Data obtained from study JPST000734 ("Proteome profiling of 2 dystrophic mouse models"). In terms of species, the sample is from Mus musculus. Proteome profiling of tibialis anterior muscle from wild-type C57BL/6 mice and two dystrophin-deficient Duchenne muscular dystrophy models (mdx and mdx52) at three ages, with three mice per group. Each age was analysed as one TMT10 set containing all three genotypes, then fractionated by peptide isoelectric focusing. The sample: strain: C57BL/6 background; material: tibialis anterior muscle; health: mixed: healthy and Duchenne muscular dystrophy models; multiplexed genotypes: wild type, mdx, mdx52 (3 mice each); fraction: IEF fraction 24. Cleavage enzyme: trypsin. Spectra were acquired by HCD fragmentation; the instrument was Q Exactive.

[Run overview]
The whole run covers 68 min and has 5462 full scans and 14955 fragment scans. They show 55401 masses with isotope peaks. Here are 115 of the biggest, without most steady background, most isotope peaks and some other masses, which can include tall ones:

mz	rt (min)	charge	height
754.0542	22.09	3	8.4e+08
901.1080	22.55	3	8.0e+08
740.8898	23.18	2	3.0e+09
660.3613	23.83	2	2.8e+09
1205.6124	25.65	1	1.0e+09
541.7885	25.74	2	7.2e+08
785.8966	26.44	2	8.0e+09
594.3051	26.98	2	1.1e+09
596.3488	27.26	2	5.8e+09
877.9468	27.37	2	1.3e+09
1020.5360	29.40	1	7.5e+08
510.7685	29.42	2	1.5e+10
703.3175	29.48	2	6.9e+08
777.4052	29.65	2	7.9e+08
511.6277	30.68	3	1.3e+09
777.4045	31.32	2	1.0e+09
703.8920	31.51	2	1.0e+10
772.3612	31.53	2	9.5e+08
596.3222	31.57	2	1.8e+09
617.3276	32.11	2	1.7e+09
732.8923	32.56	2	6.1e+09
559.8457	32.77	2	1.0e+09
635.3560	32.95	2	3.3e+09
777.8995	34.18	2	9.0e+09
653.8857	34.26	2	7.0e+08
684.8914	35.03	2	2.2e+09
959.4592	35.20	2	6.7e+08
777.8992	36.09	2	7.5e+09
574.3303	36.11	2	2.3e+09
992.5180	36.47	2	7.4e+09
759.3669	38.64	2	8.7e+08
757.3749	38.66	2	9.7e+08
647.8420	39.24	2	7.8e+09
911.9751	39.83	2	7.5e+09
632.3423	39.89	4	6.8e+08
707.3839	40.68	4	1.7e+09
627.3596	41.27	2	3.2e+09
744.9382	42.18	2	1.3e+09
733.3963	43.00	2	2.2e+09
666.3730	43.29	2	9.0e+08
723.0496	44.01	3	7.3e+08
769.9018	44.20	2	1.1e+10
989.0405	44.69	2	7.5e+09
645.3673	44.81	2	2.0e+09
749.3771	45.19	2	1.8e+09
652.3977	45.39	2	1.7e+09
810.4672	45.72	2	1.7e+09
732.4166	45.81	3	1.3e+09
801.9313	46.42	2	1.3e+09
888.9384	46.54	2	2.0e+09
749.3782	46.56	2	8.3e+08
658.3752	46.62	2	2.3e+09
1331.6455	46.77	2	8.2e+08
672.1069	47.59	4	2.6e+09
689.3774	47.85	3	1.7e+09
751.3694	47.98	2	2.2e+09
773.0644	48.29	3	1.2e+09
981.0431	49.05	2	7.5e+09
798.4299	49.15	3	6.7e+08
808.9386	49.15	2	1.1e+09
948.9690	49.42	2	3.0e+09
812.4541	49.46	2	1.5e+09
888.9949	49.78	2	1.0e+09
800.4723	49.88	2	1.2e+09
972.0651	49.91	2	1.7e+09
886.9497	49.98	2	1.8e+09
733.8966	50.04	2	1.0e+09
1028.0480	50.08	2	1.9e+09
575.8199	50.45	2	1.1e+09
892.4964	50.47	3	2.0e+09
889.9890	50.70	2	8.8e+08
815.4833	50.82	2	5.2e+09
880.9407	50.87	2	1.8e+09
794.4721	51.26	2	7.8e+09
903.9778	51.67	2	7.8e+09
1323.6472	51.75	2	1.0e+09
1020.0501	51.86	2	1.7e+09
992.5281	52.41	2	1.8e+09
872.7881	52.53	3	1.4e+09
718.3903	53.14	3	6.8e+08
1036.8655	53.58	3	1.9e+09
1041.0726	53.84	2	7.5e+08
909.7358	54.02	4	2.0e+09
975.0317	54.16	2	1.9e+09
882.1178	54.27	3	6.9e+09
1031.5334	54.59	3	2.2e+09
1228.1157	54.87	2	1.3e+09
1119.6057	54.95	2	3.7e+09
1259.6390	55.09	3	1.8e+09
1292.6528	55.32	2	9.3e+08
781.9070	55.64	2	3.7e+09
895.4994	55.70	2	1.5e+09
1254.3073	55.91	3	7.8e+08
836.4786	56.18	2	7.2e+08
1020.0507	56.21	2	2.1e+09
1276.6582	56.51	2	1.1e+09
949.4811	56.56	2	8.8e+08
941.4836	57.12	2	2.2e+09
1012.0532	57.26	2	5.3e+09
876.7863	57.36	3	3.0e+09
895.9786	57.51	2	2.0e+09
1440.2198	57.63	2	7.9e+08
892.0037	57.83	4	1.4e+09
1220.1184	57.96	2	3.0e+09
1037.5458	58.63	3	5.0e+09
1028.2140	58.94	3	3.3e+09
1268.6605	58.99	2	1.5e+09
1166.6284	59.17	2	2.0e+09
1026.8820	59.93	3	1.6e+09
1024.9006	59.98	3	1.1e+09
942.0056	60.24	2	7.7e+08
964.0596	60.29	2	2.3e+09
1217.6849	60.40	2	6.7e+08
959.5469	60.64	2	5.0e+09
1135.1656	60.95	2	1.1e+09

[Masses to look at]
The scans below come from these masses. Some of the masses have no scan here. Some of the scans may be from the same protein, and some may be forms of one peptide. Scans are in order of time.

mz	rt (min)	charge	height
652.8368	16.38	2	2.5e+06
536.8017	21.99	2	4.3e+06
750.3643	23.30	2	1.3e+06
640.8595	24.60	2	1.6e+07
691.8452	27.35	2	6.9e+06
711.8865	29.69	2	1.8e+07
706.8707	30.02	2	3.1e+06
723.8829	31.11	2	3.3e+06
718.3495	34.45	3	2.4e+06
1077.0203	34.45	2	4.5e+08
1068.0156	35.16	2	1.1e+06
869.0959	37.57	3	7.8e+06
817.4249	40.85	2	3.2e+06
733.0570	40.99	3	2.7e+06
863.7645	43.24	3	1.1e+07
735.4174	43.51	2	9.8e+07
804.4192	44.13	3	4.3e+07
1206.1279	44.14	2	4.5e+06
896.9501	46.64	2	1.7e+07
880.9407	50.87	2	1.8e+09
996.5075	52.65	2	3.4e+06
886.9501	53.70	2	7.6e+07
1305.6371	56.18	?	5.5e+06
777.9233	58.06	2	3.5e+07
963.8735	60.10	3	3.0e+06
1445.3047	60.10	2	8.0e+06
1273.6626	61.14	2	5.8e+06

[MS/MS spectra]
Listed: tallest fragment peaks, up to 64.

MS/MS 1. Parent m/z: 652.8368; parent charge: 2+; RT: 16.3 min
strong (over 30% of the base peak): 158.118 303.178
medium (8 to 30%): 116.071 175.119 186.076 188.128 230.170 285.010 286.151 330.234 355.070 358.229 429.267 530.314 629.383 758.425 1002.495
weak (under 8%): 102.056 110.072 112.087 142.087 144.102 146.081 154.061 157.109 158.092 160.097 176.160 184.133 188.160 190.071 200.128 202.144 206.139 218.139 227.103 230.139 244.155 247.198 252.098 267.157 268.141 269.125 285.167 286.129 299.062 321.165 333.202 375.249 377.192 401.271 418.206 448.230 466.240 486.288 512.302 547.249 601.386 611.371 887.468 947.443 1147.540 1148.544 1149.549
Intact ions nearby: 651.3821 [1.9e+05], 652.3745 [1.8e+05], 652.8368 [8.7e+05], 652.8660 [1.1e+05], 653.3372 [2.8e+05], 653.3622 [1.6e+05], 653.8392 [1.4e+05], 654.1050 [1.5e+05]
Fragment matches: y1 (175.119), y2 (303.178), y3 (418.206), y4 (547.249), y8 (947.443), b1 (358.229), b2 (429.267), b3 (530.314), b4 (629.383), b5 (758.425), b6 (887.468), b7 (1002.495), y1-H2O (157.109), y1-NH3 (158.092), y2-H2O (285.167), y2-NH3 (286.151), b3-H2O (512.302), b4-H2O (611.371), a1 (330.234), a2 (401.271), a4 (601.386), immonium E (102.056), immonium R-NH3 (112.087), intact tag (230.170)
Leading candidate: [TMT6plex]-QATVEEDQR
Est. probability: 99%

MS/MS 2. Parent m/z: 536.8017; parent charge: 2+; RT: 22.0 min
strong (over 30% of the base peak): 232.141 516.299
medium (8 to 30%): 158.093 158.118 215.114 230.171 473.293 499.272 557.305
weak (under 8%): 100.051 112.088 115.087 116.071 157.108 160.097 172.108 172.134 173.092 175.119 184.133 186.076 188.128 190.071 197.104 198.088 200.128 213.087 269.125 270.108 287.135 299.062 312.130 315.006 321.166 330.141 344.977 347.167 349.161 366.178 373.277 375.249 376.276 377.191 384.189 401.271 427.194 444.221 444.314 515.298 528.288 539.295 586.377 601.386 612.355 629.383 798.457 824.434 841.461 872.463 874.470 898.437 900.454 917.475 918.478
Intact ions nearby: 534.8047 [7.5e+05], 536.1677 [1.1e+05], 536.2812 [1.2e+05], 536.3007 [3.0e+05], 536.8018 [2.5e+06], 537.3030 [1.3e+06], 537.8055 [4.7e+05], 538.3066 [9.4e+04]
Fragment matches: y1 (175.119), y2 (232.141), y3 (347.167), y4 (444.221), y5 (557.305), b2 (516.299), b3 (629.383), b5 (841.461), y1-H2O (157.108), y1-NH3 (158.093), y2-NH3 (215.114), y3-NH3 (330.141), y4-NH3 (427.194), y5-H2O (539.295), b2-NH3 (499.272), b3-NH3 (612.355), b5-NH3 (824.434), a3 (601.386), precursor-NH3 2+ (528.288), int(PD) (213.087), int(PDG) (270.108), immonium R-NH3 (112.088), intact tag (230.171)
Leading candidate: [TMT6plex]-R[Deamidated]ELPDGR
Est. probability: 90%

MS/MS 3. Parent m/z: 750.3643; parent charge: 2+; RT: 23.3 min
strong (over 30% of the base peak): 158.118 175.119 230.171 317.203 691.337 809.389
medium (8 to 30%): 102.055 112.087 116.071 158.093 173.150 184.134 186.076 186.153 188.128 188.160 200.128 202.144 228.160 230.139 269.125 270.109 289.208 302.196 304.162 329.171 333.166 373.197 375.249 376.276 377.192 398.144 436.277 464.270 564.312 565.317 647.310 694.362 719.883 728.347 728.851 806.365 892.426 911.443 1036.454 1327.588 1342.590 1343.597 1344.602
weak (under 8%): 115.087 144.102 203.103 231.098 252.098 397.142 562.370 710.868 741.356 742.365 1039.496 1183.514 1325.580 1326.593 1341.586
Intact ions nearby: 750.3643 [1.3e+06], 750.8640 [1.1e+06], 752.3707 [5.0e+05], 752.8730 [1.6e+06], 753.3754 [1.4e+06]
Fragment matches: y1 (175.119), y2 (304.162), y6 (691.337), y7 (806.365), y9 (1036.454), y10 (1183.514), b1 (317.203), b2 (464.270), b3 (565.317), b4 (694.362), b5 (809.389), y1-NH3 (158.093), b6-H2O (892.426), a1 (289.208), a2 (436.277), precursor-H2O 2+ (741.356), immonium E (102.055), immonium R-NH3 (112.087), intact tag (230.171)
Leading candidate: [TMT6plex]-SFTEDTQGTER
Est. probability: 99%

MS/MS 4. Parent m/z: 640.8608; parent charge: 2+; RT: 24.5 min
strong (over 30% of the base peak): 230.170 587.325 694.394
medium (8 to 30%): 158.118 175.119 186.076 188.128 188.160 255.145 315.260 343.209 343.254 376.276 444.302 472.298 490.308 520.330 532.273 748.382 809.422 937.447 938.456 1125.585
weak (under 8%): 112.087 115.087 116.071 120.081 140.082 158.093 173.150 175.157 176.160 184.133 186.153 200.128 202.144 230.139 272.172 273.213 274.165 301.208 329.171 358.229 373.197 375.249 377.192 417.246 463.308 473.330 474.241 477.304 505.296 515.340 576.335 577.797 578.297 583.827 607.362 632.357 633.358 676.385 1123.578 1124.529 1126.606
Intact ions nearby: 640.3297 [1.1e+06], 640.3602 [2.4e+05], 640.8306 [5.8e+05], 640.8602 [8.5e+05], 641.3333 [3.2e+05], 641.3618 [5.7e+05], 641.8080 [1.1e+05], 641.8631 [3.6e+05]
Fragment matches: y1 (376.276), y2 (463.308), y3 (520.330), y4 (607.362), y5 (694.394), y6 (809.422), y7 (938.456), b1 (343.254), b2 (472.298), b3 (587.325), y5-H2O (676.385), a1 (315.260), a2 (444.302), intact tag (230.170)
Leading candidate: [TMT6plex]-LEN[Deamidated]SSGSK[TMT6plex]
Est. probability: 99%

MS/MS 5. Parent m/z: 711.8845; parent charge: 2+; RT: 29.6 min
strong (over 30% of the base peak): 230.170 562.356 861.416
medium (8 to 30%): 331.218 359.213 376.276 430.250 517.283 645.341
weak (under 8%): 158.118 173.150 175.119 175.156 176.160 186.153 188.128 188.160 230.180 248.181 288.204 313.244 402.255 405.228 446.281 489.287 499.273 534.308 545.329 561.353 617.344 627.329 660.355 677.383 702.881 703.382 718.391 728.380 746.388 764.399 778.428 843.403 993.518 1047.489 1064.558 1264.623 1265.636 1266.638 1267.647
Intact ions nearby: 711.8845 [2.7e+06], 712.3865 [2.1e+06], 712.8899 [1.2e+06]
Fragment matches: y1 (376.276), y2 (562.356), y3 (677.383), y4 (778.428), y6 (993.518), y7 (1064.558), b1 (359.213), b2 (430.250), b3 (517.283), b4 (645.341), b5 (746.388), b6 (861.416), b7 (1047.489), y2-NH3 (545.329), y3-NH3 (660.355), b3-H2O (499.273), b4-H2O (627.329), b5-H2O (728.380), b6-H2O (843.403), a1 (331.218), a2 (402.255), a3 (489.287), a4 (617.344), a5 (718.391), precursor-H2O 2+ (702.881), intact tag (230.170), precursor-H2O 2+ isotope (703.382)
Leading candidate: [TMT6plex]-EASQTN[Deamidated]WK[TMT6plex]
Est. probability: 99%

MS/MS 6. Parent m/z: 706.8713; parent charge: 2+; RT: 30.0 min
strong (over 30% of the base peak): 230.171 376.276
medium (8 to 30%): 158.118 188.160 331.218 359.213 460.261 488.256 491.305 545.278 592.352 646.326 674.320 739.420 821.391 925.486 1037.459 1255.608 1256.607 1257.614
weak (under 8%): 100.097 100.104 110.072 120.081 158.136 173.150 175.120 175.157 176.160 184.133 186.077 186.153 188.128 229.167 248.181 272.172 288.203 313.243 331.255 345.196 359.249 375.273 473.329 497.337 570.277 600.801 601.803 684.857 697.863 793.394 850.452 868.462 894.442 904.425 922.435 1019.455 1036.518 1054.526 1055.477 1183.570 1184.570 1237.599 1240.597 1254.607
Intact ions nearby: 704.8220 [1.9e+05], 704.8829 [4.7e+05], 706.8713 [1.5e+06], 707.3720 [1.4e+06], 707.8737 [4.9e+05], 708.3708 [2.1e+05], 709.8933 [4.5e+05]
Fragment matches: y1 (376.276), y2 (491.305), y3 (592.352), y4 (739.420), y5 (868.462), y6 (925.486), y7 (1054.526), b1 (359.213), b2 (488.256), b3 (545.278), b4 (674.320), b5 (821.391), b6 (922.435), b7 (1037.459), y1-NH3 (359.249), y5-H2O (850.452), y7-H2O (1036.518), b6-H2O (904.425), b7-H2O (1019.455), a1 (331.218), a2 (460.261), a4 (646.326), a5 (793.394), a6 (894.442), precursor-H2O 2+ (697.863), immonium F (120.081), intact tag (230.171)
Leading candidate: [TMT6plex]-EEGEFTDK[TMT6plex]
Est. probability: 99%

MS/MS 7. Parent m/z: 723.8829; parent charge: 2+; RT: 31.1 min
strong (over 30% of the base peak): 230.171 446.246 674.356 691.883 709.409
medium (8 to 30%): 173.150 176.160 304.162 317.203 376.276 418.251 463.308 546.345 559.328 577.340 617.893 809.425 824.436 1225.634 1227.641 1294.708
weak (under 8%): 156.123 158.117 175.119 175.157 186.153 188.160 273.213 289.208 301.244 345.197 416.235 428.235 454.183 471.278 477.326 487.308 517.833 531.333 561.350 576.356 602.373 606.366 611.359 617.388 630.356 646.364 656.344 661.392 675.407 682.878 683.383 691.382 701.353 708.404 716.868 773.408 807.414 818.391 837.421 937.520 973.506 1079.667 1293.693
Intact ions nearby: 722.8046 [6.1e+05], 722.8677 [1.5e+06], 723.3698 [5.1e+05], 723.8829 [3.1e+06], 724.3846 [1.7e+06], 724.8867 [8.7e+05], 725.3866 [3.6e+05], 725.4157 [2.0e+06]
Fragment matches: y1 (376.276), y2 (463.308), y4 (773.408), b1 (317.203), b2 (446.246), b3 (559.328), b4 (674.356), b5 (837.421), y3-CH4SO (546.345), y4-CH4SO (709.409), y5-CH4SO (824.436), y6-CH4SO (937.520), b2-H2O (428.235), b4-H2O (656.344), a1 (289.208), a2 (418.251), a3 (531.333), a4 (646.364), a5 (809.425), precursor-CH4SO 2+ (691.883), intact tag (230.171)
Leading candidate: [TMT6plex]-SELDYM[Oxidation]SK[TMT6plex]
Est. probability: 99%

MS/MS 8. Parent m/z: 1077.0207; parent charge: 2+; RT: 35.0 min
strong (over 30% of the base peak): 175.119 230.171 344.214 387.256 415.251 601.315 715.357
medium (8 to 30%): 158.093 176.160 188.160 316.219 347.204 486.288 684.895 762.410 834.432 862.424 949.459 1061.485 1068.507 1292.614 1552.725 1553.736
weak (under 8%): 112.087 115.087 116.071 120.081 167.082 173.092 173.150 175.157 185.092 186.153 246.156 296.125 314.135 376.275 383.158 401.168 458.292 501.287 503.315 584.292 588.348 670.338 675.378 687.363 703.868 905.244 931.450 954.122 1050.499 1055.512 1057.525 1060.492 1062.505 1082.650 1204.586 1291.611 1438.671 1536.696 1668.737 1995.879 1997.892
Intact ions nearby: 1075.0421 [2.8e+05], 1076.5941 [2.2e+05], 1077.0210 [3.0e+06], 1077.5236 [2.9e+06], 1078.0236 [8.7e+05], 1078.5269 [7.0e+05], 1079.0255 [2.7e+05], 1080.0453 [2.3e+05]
Fragment matches: y1 (175.119), y2 (246.156), y3 (347.204), y6 (588.348), y7 (675.378), y8 (762.410), y12 (1204.586), y13 (1291.611), y14 (1438.671), y15 (1552.725), b1 (344.214), b2 (415.251), b3 (486.288), b4 (601.315), b5 (715.357), b6 (862.424), b7 (949.459), y1-NH3 (158.093), y11-H2O (1057.525), b4-NH3 (584.292), b7-H2O (931.450), b8-H2O (1060.492), a1 (316.219), a2 (387.256), a3 (458.292), a5 (687.363), a6 (834.432), precursor-NH3 2+ (1068.507), int(PS-H2O) (167.082), int(TA) (173.092), int(PS) (185.092), int(SEP-H2O) (296.125), int(SEP) (314.135), int(SEPS) (401.168), immonium R-NH3 (112.087), immonium F (120.081), intact tag (230.171), y13 isotope (1292.614), y15 isotope (1553.736)
Leading candidate: [TMT6plex]-NAADNFSEPSESSGAITAR
Est. probability: 99%

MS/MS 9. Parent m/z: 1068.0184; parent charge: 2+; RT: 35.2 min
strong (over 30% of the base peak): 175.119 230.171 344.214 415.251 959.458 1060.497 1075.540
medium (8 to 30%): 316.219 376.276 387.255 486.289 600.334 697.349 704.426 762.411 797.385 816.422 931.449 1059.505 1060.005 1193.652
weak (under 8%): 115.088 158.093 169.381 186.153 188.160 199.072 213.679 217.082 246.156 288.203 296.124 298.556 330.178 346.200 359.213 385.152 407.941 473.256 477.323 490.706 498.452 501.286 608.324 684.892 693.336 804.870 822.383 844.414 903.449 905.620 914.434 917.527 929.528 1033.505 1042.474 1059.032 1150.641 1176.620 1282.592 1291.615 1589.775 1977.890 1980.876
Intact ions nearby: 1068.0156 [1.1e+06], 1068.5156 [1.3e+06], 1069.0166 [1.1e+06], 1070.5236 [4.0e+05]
Against scan 8, this peptide measures about 18.00 Da lighter. The peaks in common include that scan's b1, b2, b3, y1, y2, y8 and y13. Shifted by that mass: that scan's b5 to 697.349, b6 to 844.414, b7 to 931.449.
Fragment matches: y1 (175.119), y2 (246.156), y8 (762.411), y11 (1075.540), y13 (1291.615), b1 (344.214), b2 (415.251), b3 (486.289), b5 (697.349), b6 (844.414), b7 (931.449), b8 (1060.497), y1-NH3 (158.093), y3-NH3 (330.178), b8-H2O (1042.474), a1 (316.219), a2 (387.255), a6 (816.422), a7 (903.449), precursor-NH3 2+ (1059.505), int(SE-H2O) (199.072), int(SE) (217.082), intact tag (230.171), precursor-NH3 2+ isotope (1060.005)
Leading candidate: [TMT6plex]-NAAD[Dehydrated]NFSEPSESSGAITAR
Est. probability: 85%
Not ruled out: something else - 15%

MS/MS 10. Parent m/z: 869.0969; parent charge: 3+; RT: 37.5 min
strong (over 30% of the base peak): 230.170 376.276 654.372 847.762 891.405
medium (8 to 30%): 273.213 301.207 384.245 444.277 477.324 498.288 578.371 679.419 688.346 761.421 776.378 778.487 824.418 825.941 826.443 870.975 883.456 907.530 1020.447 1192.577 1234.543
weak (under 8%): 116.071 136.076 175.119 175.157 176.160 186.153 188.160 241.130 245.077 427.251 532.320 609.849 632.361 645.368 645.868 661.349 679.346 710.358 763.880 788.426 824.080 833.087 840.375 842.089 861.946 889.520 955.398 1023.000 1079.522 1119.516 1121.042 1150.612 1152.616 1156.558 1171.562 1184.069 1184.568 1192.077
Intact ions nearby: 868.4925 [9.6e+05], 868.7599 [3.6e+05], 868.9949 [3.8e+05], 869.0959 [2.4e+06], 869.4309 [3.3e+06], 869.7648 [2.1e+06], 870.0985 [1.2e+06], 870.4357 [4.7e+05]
Fragment matches: y1 (376.276), y2 (477.324), y3 (578.371), y4 (679.419), y5 (778.487), y6 (907.530), y7 2+ (532.320), y9 2+ (654.372), y11 2+ (761.421), y12 2+ (825.941), y13 2+ (883.456), y16 2+ (1079.522), b1 (301.207), b5 (840.375), b6 (955.398), y6-H2O (889.520), y9-H2O 2+ (645.368), b2-CH4SO (384.245), b3-CH4SO (498.288), b4-CH4SO (661.349), b5-CH4SO (776.378), b6-CH4SO (891.405), b7-CH4SO (1020.447), b8-CH4SO (1119.516), b9-CH4SO (1234.543), a1 (273.213), precursor-CH4SO 3+ (847.762), immonium Y (136.076), intact tag (230.170), y9-H2O 2+ isotope (645.868), y12 2+ isotope (826.443)
Leading candidate: [TMT6plex]-AM[Oxidation]NYDDEVDE[Methyl]TREVTTTK[TMT6plex]
Est. probability: 75%
Not ruled out: [TMT6plex]-AM[Oxidation]NYDDEVDETR[Methyl]EVTTTK[TMT6plex] - 5%; something else - 20%
These differ only in where the modification sits.

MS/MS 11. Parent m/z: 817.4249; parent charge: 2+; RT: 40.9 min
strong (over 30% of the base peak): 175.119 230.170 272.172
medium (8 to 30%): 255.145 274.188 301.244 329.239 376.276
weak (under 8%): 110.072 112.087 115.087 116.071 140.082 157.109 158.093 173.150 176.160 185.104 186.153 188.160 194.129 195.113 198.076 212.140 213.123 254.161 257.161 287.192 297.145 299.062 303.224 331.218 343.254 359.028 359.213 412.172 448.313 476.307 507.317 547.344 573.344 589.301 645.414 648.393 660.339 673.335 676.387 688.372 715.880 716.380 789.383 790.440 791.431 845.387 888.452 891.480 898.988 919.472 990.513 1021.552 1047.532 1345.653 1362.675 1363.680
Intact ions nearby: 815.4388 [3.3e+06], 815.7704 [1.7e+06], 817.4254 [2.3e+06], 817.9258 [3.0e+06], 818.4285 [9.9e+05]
Fragment matches: y1 (175.119), y2 (272.172), b1 (329.239), b2 (476.307), b3 (547.344), b4 (676.387), b6 (919.472), b7 (990.513), b8 (1047.532), b11 (1362.675), y1-H2O (157.109), y1-NH3 (158.093), y2-H2O (254.161), y2-NH3 (255.145), b11-NH3 (1345.653), a1 (301.244), a2 (448.313), a4 (648.393), a6 (891.480), immonium R-NH3 (112.087), intact tag (230.170), b11 isotope (1363.680)
Leading candidate: [TMT6plex]-VFAENQ[Deamidated]AGLSDPR
Est. probability: 90%
Not ruled out: [TMT6plex]-VFAEN[Deamidated]QAGLSDPR - 5%
These differ only in where the modification sits.

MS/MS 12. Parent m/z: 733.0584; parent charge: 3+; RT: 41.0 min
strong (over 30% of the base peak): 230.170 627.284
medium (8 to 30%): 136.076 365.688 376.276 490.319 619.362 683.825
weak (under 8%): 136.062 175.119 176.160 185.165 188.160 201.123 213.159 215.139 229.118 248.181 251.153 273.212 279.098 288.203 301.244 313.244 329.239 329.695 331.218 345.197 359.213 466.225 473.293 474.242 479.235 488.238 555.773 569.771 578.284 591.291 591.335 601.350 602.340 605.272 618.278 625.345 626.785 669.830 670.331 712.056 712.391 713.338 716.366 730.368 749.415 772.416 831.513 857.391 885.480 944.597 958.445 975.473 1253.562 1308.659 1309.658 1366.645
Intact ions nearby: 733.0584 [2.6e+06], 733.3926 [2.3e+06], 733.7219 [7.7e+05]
Fragment matches: y1 (376.276), y2 (490.319), y3 (619.362), y5 (831.513), y6 (944.597), b1 (345.197), b2 2+ (251.153), b4 (730.368), b4 2+ (365.688), b7 (975.473), b7 2+ (488.238), b8 2+ (569.771), b9 (1253.562), b9 2+ (627.284), b10 (1366.645), b10 2+ (683.825), y2-NH3 (473.293), y3-H2O (601.350), y3-NH3 (602.340), b4-NH3 (713.338), b6-NH3 (857.391), b7-NH3 (958.445), b7-H2O 2+ (479.235), b9-H2O 2+ (618.278), int(LV-CO) (185.165), int(DL-CO) (201.123), int(LV) (213.159), int(DL) (229.118), int(YD) (279.098), immonium Y (136.076), intact tag (230.170)
Leading candidate: [TMT6plex]-DRNDSGTYDLVLENK[TMT6plex]
Est. probability: 99%

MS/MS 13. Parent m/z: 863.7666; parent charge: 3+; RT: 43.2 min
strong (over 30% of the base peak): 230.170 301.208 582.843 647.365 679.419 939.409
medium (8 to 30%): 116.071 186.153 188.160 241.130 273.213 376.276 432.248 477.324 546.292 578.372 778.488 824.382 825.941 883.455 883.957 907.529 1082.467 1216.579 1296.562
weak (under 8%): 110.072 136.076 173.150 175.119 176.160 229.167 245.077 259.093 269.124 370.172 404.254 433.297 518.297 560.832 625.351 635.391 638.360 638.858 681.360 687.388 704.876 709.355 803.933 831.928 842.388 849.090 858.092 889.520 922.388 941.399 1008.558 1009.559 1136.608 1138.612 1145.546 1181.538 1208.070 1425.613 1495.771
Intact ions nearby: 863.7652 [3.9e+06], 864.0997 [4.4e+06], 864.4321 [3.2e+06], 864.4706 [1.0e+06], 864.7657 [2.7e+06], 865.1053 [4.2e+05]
Fragment matches: y1 (376.276), y2 (477.324), y3 (578.372), y4 (679.419), y5 (778.488), y6 (907.529), y8 2+ (582.843), y9 2+ (647.365), y10 2+ (704.876), y12 2+ (825.941), y13 2+ (883.455), b1 (301.208), b2 (432.248), b3 (546.292), b4 (709.355), b5 (824.382), b6 (939.409), b7 (1082.467), b8 (1181.538), b9 (1296.562), b10 (1425.613), y6-H2O (889.520), y9-H2O 2+ (638.360), b6-NH3 (922.388), a1 (273.213), a2 (404.254), a3 (518.297), a4 (681.360), precursor-NH3 3+ (858.092), int(DE) (245.077), int(DE[Methyl]) (259.093), immonium Y (136.076), intact tag (230.170), y9-H2O 2+ isotope (638.858), y13 2+ isotope (883.957)
Leading candidate: [TMT6plex]-AMNYDDE[Methyl]VDETREVTTTK[TMT6plex]
Est. probability: 90%

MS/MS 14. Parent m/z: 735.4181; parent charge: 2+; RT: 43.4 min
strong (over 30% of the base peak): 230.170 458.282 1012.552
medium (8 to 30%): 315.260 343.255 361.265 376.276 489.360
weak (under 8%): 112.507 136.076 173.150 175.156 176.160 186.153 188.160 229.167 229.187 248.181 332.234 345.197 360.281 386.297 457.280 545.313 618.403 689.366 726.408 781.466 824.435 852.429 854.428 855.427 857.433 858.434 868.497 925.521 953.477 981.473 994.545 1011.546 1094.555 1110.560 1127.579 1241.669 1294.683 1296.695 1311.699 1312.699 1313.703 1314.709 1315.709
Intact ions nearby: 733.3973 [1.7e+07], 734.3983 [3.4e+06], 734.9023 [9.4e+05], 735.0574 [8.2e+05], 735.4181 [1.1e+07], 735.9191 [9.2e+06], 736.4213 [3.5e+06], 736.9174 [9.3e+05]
Fragment matches: y1 (376.276), y2 (489.360), y3 (618.403), y4 (781.466), y5 (868.497), y6 (925.521), y7 (1012.552), y8 (1127.579), b1 (343.255), b2 (458.282), b3 (545.313), b5 (689.366), b6 (852.429), b7 (981.473), b8 (1094.555), y7-H2O (994.545), y8-NH3 (1110.560), a1 (315.260), a6 (824.435), a7 (953.477), precursor-H2O 2+ (726.408), immonium Y (136.076), intact tag (230.170)
Leading candidate: [TMT6plex]-LN[Deamidated]SGSYELK[TMT6plex]
Est. probability: 99%

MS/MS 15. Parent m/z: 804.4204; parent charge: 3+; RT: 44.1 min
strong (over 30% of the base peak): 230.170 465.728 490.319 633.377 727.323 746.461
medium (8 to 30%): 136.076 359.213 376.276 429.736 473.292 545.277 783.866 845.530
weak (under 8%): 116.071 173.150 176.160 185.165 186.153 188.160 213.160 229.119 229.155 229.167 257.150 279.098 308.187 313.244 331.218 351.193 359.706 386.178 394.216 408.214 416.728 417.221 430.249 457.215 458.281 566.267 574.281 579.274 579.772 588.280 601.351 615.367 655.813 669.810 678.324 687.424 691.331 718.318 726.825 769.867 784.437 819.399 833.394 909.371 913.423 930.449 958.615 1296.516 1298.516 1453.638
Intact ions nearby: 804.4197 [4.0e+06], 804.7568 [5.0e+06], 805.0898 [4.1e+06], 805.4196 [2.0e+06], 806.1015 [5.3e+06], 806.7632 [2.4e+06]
Fragment matches: y1 (376.276), y2 (490.319), y3 (633.377), y4 (746.461), y5 (845.530), y6 (958.615), b1 (359.213), b2 (430.249), b3 (545.277), b4 2+ (351.193), b5 2+ (408.214), b6 (930.449), b6 2+ (465.728), b9 2+ (588.280), b10 2+ (669.810), b11 (1453.638), b11 2+ (727.323), b12 2+ (783.866), b13 2+ (833.394), y2-NH3 (473.292), y3-H2O (615.367), y3-H2O 2+ (308.187), b6-NH3 (913.423), b6-NH3 2+ (457.215), b9-H2O 2+ (579.274), b11-H2O 2+ (718.318), a1 (331.218), int(LV-CO) (185.165), int(LV) (213.160), int(DL) (229.119), int(LE[Methyl]-CO) (229.155), int(LE[Methyl]) (257.150), int(YD) (279.098), int(DRN) (386.178), immonium Y (136.076), intact tag (230.170), b9-H2O 2+ isotope (579.772)
Leading candidate: [TMT6plex]-EADRNDSGTYDLVLE[Methyl]NK[TMT6plex]
Est. probability: 90%

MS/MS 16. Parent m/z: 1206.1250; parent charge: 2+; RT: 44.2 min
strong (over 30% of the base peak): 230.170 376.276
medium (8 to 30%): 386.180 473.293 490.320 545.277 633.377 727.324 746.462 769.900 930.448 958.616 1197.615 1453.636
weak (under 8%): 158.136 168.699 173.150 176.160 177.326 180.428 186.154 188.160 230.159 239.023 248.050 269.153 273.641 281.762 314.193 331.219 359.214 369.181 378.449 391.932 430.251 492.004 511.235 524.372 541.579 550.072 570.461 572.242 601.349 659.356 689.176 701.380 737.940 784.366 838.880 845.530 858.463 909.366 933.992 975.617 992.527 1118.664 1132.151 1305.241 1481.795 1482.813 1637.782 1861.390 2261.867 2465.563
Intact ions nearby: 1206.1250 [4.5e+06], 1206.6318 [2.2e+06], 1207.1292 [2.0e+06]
Same neutral mass as scan 15, at another charge and at about the same time. Shared peaks include scan 15's b11, b11 2+, y1, y2, y3, y4, y5 and y6.
Fragment matches: y1 (376.276), y2 (490.320), y3 (633.377), y4 (746.462), y5 (845.530), y6 (958.616), y11 (1481.795), y14 2+ (933.992), b1 (359.214), b2 (430.251), b3 (545.277), b4 (701.380), b6 (930.448), b11 (1453.636), b11 2+ (727.324), y2-NH3 (473.293), a1 (331.219), precursor-NH3 2+ (1197.615), int(DRN) (386.180), intact tag (230.170)
Leading candidate: [TMT6plex]-EADRNDSGTYDLVLE[Methyl]NK[TMT6plex]
Est. probability: 90%

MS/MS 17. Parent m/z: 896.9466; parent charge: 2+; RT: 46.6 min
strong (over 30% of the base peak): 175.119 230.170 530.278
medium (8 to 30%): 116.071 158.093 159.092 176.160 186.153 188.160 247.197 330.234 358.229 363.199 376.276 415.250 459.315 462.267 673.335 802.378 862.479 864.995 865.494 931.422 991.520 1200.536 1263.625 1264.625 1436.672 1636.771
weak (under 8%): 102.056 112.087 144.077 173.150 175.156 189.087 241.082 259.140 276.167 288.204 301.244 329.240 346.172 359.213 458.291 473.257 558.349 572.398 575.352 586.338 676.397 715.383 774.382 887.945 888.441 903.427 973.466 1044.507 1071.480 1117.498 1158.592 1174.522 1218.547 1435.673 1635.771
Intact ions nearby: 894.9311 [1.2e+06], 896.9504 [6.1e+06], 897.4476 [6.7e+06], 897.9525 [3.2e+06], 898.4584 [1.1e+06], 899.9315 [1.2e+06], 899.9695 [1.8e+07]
Fragment matches: y1 (175.119), y2 (276.167), y3 (363.199), y4 (462.267), y5 (575.352), y6 (676.397), y7 (862.479), y8 (991.520), y10 (1263.625), y12 (1435.673), b1 (358.229), b2 (415.250), b3 (530.278), b4 (673.335), b5 (802.378), b6 (931.422), b7 (1117.498), b8 (1218.547), y1-NH3 (158.093), y2-NH3 (259.140), y3-NH3 (346.172), b8-H2O (1200.536), a1 (330.234), a5 (774.382), a6 (903.427), precursor-H2O 2+ (887.945), precursor-NH3 2+ (888.441), int(ST) (189.087), immonium E (102.056), immonium R-NH3 (112.087), immonium W (159.092), intact tag (230.170), y10 isotope (1264.625)
Leading candidate: [TMT6plex]-QGDE[Methyl]EEWTIVSTR
Est. probability: 85%
Not ruled out: something else - 15%

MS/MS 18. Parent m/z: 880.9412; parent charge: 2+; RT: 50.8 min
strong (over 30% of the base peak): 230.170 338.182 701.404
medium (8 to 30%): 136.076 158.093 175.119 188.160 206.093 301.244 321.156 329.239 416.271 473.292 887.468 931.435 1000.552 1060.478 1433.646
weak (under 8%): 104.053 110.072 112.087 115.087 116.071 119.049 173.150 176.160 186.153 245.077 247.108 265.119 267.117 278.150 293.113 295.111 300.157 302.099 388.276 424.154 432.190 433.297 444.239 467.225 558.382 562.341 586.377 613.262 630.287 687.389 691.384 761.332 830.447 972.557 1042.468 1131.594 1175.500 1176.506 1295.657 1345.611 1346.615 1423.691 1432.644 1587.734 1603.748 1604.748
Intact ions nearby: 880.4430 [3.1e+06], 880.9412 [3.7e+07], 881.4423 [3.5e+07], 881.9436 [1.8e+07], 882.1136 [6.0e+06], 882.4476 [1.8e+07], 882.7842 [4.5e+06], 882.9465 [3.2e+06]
Fragment matches: y1 (175.119), y2 (338.182), y3 (467.225), y4 (630.287), y5 (761.332), y7 (931.435), y8 (1060.478), y9 (1175.500), y11 (1345.611), y12 (1432.644), b1 (329.239), b2 (416.271), b3 (473.292), b4 (586.377), b5 (701.404), b6 (830.447), b7 (887.468), b8 (1000.552), b9 (1131.594), b11 (1423.691), y1-NH3 (158.093), y2-NH3 (321.156), y4-NH3 (613.262), y8-H2O (1042.468), a1 (301.244), a2 (388.276), a4 (558.382), a8 (972.557), int(DE) (245.077), int(YE-CO) (265.119), int(MY-CO) (267.117), int(YE) (293.113), int(MY) (295.111), int(EGL) (300.157), int(DEG) (302.099), int(MYE) (424.154), immonium M (104.053), immonium R-NH3 (112.087), immonium Y (136.076), intact tag (230.170), y9 isotope (1176.506), y11 isotope (1346.615), y12 isotope (1433.646)
Leading candidate: [TMT6plex]-VSGLDEGLMYEYR
Est. probability: 99%

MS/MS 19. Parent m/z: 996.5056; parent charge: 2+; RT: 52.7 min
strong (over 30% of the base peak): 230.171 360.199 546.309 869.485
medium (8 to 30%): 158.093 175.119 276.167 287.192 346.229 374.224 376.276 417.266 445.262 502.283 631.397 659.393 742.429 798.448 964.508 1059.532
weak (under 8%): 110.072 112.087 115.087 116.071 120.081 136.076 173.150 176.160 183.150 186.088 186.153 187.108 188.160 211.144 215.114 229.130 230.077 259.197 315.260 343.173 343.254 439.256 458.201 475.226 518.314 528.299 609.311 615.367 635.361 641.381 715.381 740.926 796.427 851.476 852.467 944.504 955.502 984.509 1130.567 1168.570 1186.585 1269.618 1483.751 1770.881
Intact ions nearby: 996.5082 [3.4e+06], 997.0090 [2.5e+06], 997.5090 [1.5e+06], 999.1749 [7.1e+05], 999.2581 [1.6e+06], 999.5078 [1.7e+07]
Fragment matches: y1 (175.119), y4 (360.199), y5 (475.226), y8 (798.448), y9 (869.485), y10 (984.509), y11 (1186.585), b1 (287.192), b2 (374.224), b3 (445.262), b4 (546.309), b5 (659.393), y1-NH3 (158.093), y2-NH3 (229.130), y4-NH3 (343.173), y5-NH3 (458.201), y9-H2O (851.476), y11-H2O (1168.570), y12-CH4SO (1269.618), y14-CH4SO (1483.751), b4-H2O (528.299), b5-H2O (641.381), b6-CH4SO (742.429), b7-CH4SO (944.504), b8-CH4SO (1059.532), b9-CH4SO (1130.567), a1 (259.197), a2 (346.229), a3 (417.266), a4 (518.314), a5 (631.397), precursor-CH4SO 2+ (964.508), int(PL-CO) (183.150), int(GGA) (186.088), int(PL) (211.144), int(DGG) (230.077), int(PLLD) (439.256), immonium R-NH3 (112.087), intact tag (230.171)
Leading candidate: [TMT6plex]-GSATLM[Oxidation]W[Oxidation]DAPLLDGGAR
Est. probability: 90%

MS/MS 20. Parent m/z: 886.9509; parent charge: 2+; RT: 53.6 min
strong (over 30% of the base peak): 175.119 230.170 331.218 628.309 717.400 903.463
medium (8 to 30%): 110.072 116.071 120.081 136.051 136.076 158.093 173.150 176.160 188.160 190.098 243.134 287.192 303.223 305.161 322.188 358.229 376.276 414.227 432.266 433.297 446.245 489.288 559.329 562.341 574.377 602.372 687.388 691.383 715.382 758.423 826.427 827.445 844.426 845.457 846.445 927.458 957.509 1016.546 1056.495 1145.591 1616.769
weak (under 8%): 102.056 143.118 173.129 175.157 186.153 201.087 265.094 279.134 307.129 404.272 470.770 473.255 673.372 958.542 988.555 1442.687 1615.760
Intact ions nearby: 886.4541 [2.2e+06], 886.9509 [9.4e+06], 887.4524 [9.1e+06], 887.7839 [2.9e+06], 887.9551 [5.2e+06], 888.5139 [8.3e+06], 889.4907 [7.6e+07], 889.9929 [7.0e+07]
Fragment matches: y1 (175.119), y2 (322.188), y4 (628.309), y7 (927.458), y8 (1056.495), y12 (1442.687), b1 (331.218), b2 (432.266), b3 (489.288), b4 (602.372), b5 (717.400), b6 (846.445), b7 (903.463), b8 (1016.546), b9 (1145.591), y1-NH3 (158.093), y2-NH3 (305.161), a1 (303.223), a2 (404.272), a4 (574.377), a8 (988.555), int(LE) (243.134), int(YE[Methyl]-CO) (279.134), int(YE[Methyl]) (307.129), immonium E (102.056), immonium F (120.081), immonium Y (136.076), intact tag (230.170)
Leading candidate: [TMT6plex]-TTGLDEGLEYE[Methyl]FR
Est. probability: 90%

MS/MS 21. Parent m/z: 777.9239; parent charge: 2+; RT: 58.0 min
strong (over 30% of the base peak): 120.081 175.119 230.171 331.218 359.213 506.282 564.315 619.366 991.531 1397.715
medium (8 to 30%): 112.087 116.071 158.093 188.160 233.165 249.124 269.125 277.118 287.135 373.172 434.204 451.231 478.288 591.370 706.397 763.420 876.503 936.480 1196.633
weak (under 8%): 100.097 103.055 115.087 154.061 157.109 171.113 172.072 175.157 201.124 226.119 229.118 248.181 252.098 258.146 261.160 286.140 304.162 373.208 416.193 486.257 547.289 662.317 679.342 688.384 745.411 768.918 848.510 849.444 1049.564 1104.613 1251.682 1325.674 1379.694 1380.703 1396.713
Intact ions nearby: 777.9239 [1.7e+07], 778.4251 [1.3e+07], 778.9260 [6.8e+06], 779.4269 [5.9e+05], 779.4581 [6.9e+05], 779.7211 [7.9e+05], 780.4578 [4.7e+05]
Fragment matches: y1 (175.119), y2 (304.162), y3 (451.231), y4 (564.315), y5 (679.342), y7 (849.444), y8 (936.480), y9 (1049.564), y10 (1196.633), b1 (359.213), b2 (506.282), b3 (619.366), b4 (706.397), b5 (763.420), b6 (876.503), b7 (991.531), b8 (1104.613), b9 (1251.682), y1-H2O (157.109), y1-NH3 (158.093), y2-NH3 (287.135), y3-NH3 (434.204), y4-NH3 (547.289), y5-NH3 (662.317), b4-H2O (688.384), b5-H2O (745.411), a1 (331.218), a2 (478.288), a3 (591.370), a6 (848.510), precursor-H2O 2+ (768.918), int(GL) (171.113), int(IS) (201.124), int(LD) (229.118), int(FI-CO) (233.165), int(FE-CO) (249.124), int(ISG) (258.146), int(FI) (261.160), int(FE) (277.118), int(GLD) (286.140), int(SGLD) (373.172), immonium R-NH3 (112.087), immonium F (120.081), intact tag (230.171)
Leading candidate: [TMT6plex]-EFISGLDIFER
Est. probability: 99%

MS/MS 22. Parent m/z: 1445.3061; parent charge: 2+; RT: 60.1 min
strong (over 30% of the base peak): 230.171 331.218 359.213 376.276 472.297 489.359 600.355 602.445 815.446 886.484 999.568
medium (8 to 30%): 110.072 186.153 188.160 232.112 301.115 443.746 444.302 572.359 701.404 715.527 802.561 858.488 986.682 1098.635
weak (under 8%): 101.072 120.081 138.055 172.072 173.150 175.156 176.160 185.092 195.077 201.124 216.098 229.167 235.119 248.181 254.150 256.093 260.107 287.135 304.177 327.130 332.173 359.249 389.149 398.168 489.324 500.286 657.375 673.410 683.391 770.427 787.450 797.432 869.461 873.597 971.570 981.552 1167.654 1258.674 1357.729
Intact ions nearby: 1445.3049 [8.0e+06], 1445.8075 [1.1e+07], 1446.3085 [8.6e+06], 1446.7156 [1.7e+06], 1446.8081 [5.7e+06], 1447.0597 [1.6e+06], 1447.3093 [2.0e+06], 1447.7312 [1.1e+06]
Fragment matches: y1 (376.276), y2 (489.359), y3 (602.445), y4 (715.527), y5 (802.561), y6 (873.597), y7 (986.682), b1 (359.213), b2 (472.297), b3 (600.355), b4 (701.404), b5 (815.446), b6 (886.484), b7 (999.568), b8 (1098.635), b9 (1258.674), b10 (1357.729), y1-NH3 (359.249), b4-H2O (683.391), b5-H2O (797.432), b6-NH3 (869.461), b7-H2O (981.552), a1 (331.218), a2 (444.302), a3 (572.359), a4 (673.410), a5 (787.450), a6 (858.488), a7 (971.570), int(SI) (201.124), int(TN) (216.098), int(VC[Carbamidomethyl]-CO) (232.112), int(VC[Carbamidomethyl]) (260.107), int(TNA) (287.135), int(C[Carbamidomethyl]VE) (389.149), immonium Q (101.072), intact tag (230.171)
Leading candidate: [TMT6plex]-ELQTNALVC[Carbamidomethyl]VENSTDLASILIK[TMT6plex]
Est. probability: 99%

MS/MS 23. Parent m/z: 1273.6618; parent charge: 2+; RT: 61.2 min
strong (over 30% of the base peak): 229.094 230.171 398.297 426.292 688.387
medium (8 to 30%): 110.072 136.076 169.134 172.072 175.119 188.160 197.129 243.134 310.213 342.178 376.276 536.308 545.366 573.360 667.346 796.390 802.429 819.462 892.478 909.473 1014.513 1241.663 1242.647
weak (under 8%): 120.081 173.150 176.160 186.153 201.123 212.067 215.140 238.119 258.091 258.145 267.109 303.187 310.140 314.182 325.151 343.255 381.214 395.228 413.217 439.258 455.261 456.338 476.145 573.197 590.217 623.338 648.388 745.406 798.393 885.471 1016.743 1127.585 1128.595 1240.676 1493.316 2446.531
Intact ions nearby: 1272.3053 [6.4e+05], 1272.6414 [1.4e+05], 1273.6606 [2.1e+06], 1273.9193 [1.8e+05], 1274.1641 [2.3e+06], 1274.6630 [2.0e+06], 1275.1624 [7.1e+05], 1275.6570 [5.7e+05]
Fragment matches: y1 (376.276), y2 (536.308), y3 (667.346), y4 (796.390), y5 (909.473), y8 (1242.647), b2 (426.292), b3 (573.360), b4 (688.387), b5 (745.406), b6 (802.429), b7-CH4SO (885.471), b8-CH4SO (1014.513), b10-CH4SO (1240.676), a2 (398.297), a3 (545.366), precursor-CH4SO 2+ (1241.663), int(EI-CO) (215.140), int(EI) (243.134), immonium F (120.081), immonium Y (136.076), intact tag (230.171)
Leading candidate: [TMT6plex]-PVFDGGM[Oxidation]EIIGYIIEMC[Carbamidomethyl]K[TMT6plex]
Est. probability: 99%

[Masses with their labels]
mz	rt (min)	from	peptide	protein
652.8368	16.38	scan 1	[TMT6plex]-QATVEEDQR	Ttn
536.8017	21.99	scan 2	[TMT6plex]-R[Deamidated]ELPDGR	Ttn
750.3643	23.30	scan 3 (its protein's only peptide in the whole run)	[TMT6plex]-SFTEDTQGTER	CEFIP (rests on one peptide)
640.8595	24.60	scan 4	[TMT6plex]-LEN[Deamidated]SSGSK[TMT6plex]	Ttn
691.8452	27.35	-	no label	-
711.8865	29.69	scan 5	[TMT6plex]-EASQTN[Deamidated]WK[TMT6plex]	Ttn
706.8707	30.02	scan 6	[TMT6plex]-EEGEFTDK[TMT6plex]	Ttn
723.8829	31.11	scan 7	[TMT6plex]-SELDYM[Oxidation]SK[TMT6plex]	Ttn
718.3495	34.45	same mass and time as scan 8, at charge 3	[TMT6plex]-NAADNFSEPSESSGAITAR	Ttn
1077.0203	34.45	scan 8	[TMT6plex]-NAADNFSEPSESSGAITAR	Ttn
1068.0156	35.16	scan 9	[TMT6plex]-NAAD[Dehydrated]NFSEPSESSGAITAR	Ttn
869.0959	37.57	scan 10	[TMT6plex]-AM[Oxidation]NYDDEVDE[Methyl]TREVTTTK[TMT6plex] (uncertain)	Ttn, if the peptide is right
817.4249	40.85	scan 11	[TMT6plex]-VFAENQ[Deamidated]AGLSDPR (site uncertain)	Ttn
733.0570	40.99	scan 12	[TMT6plex]-DRNDSGTYDLVLENK[TMT6plex]	Ttn
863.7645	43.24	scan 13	[TMT6plex]-AMNYDDE[Methyl]VDETREVTTTK[TMT6plex]	Ttn
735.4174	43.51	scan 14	[TMT6plex]-LN[Deamidated]SGSYELK[TMT6plex]	Ttn
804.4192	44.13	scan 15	[TMT6plex]-EADRNDSGTYDLVLE[Methyl]NK[TMT6plex]	Ttn
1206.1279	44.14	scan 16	[TMT6plex]-EADRNDSGTYDLVLE[Methyl]NK[TMT6plex]	Ttn
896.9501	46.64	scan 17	[TMT6plex]-QGDE[Methyl]EEWTIVSTR	Ttn
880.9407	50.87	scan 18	[TMT6plex]-VSGLDEGLMYEYR	Ttn
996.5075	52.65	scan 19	[TMT6plex]-GSATLM[Oxidation]W[Oxidation]DAPLLDGGAR	Ttn
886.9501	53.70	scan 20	[TMT6plex]-TTGLDEGLEYE[Methyl]FR	Ttn
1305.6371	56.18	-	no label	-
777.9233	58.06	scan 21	[TMT6plex]-EFISGLDIFER	Ttn
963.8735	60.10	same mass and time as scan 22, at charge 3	[TMT6plex]-ELQTNALVC[Carbamidomethyl]VENSTDLASILIK[TMT6plex]	Ttn
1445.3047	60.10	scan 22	[TMT6plex]-ELQTNALVC[Carbamidomethyl]VENSTDLASILIK[TMT6plex]	Ttn
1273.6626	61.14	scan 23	[TMT6plex]-PVFDGGM[Oxidation]EIIGYIIEMC[Carbamidomethyl]K[TMT6plex]	Ttn

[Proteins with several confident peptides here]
- Scans 1, 2, 4, 5, 6, 7, 8, 9, 11, 12, 13, 14, 15, 16, 17, 18, 19, 20, 21, 22 and 23: 19 peptides of Titin (Ttn, A2ASS6). These scans cover residues 25850-25857, 25886-25893, 26355-26367, 26470-26488, 27437-27449, 27513-27519, 28236-28248, 28701-28722, 28727-28735, 28996-29008, 29487-29494, 30066-30083, 30252-30268, 31985-32001, 33010-33027, 33114-33124, 33770-33778 and 34009-34016 of its 35213 residues. Scan 10 may belong here too.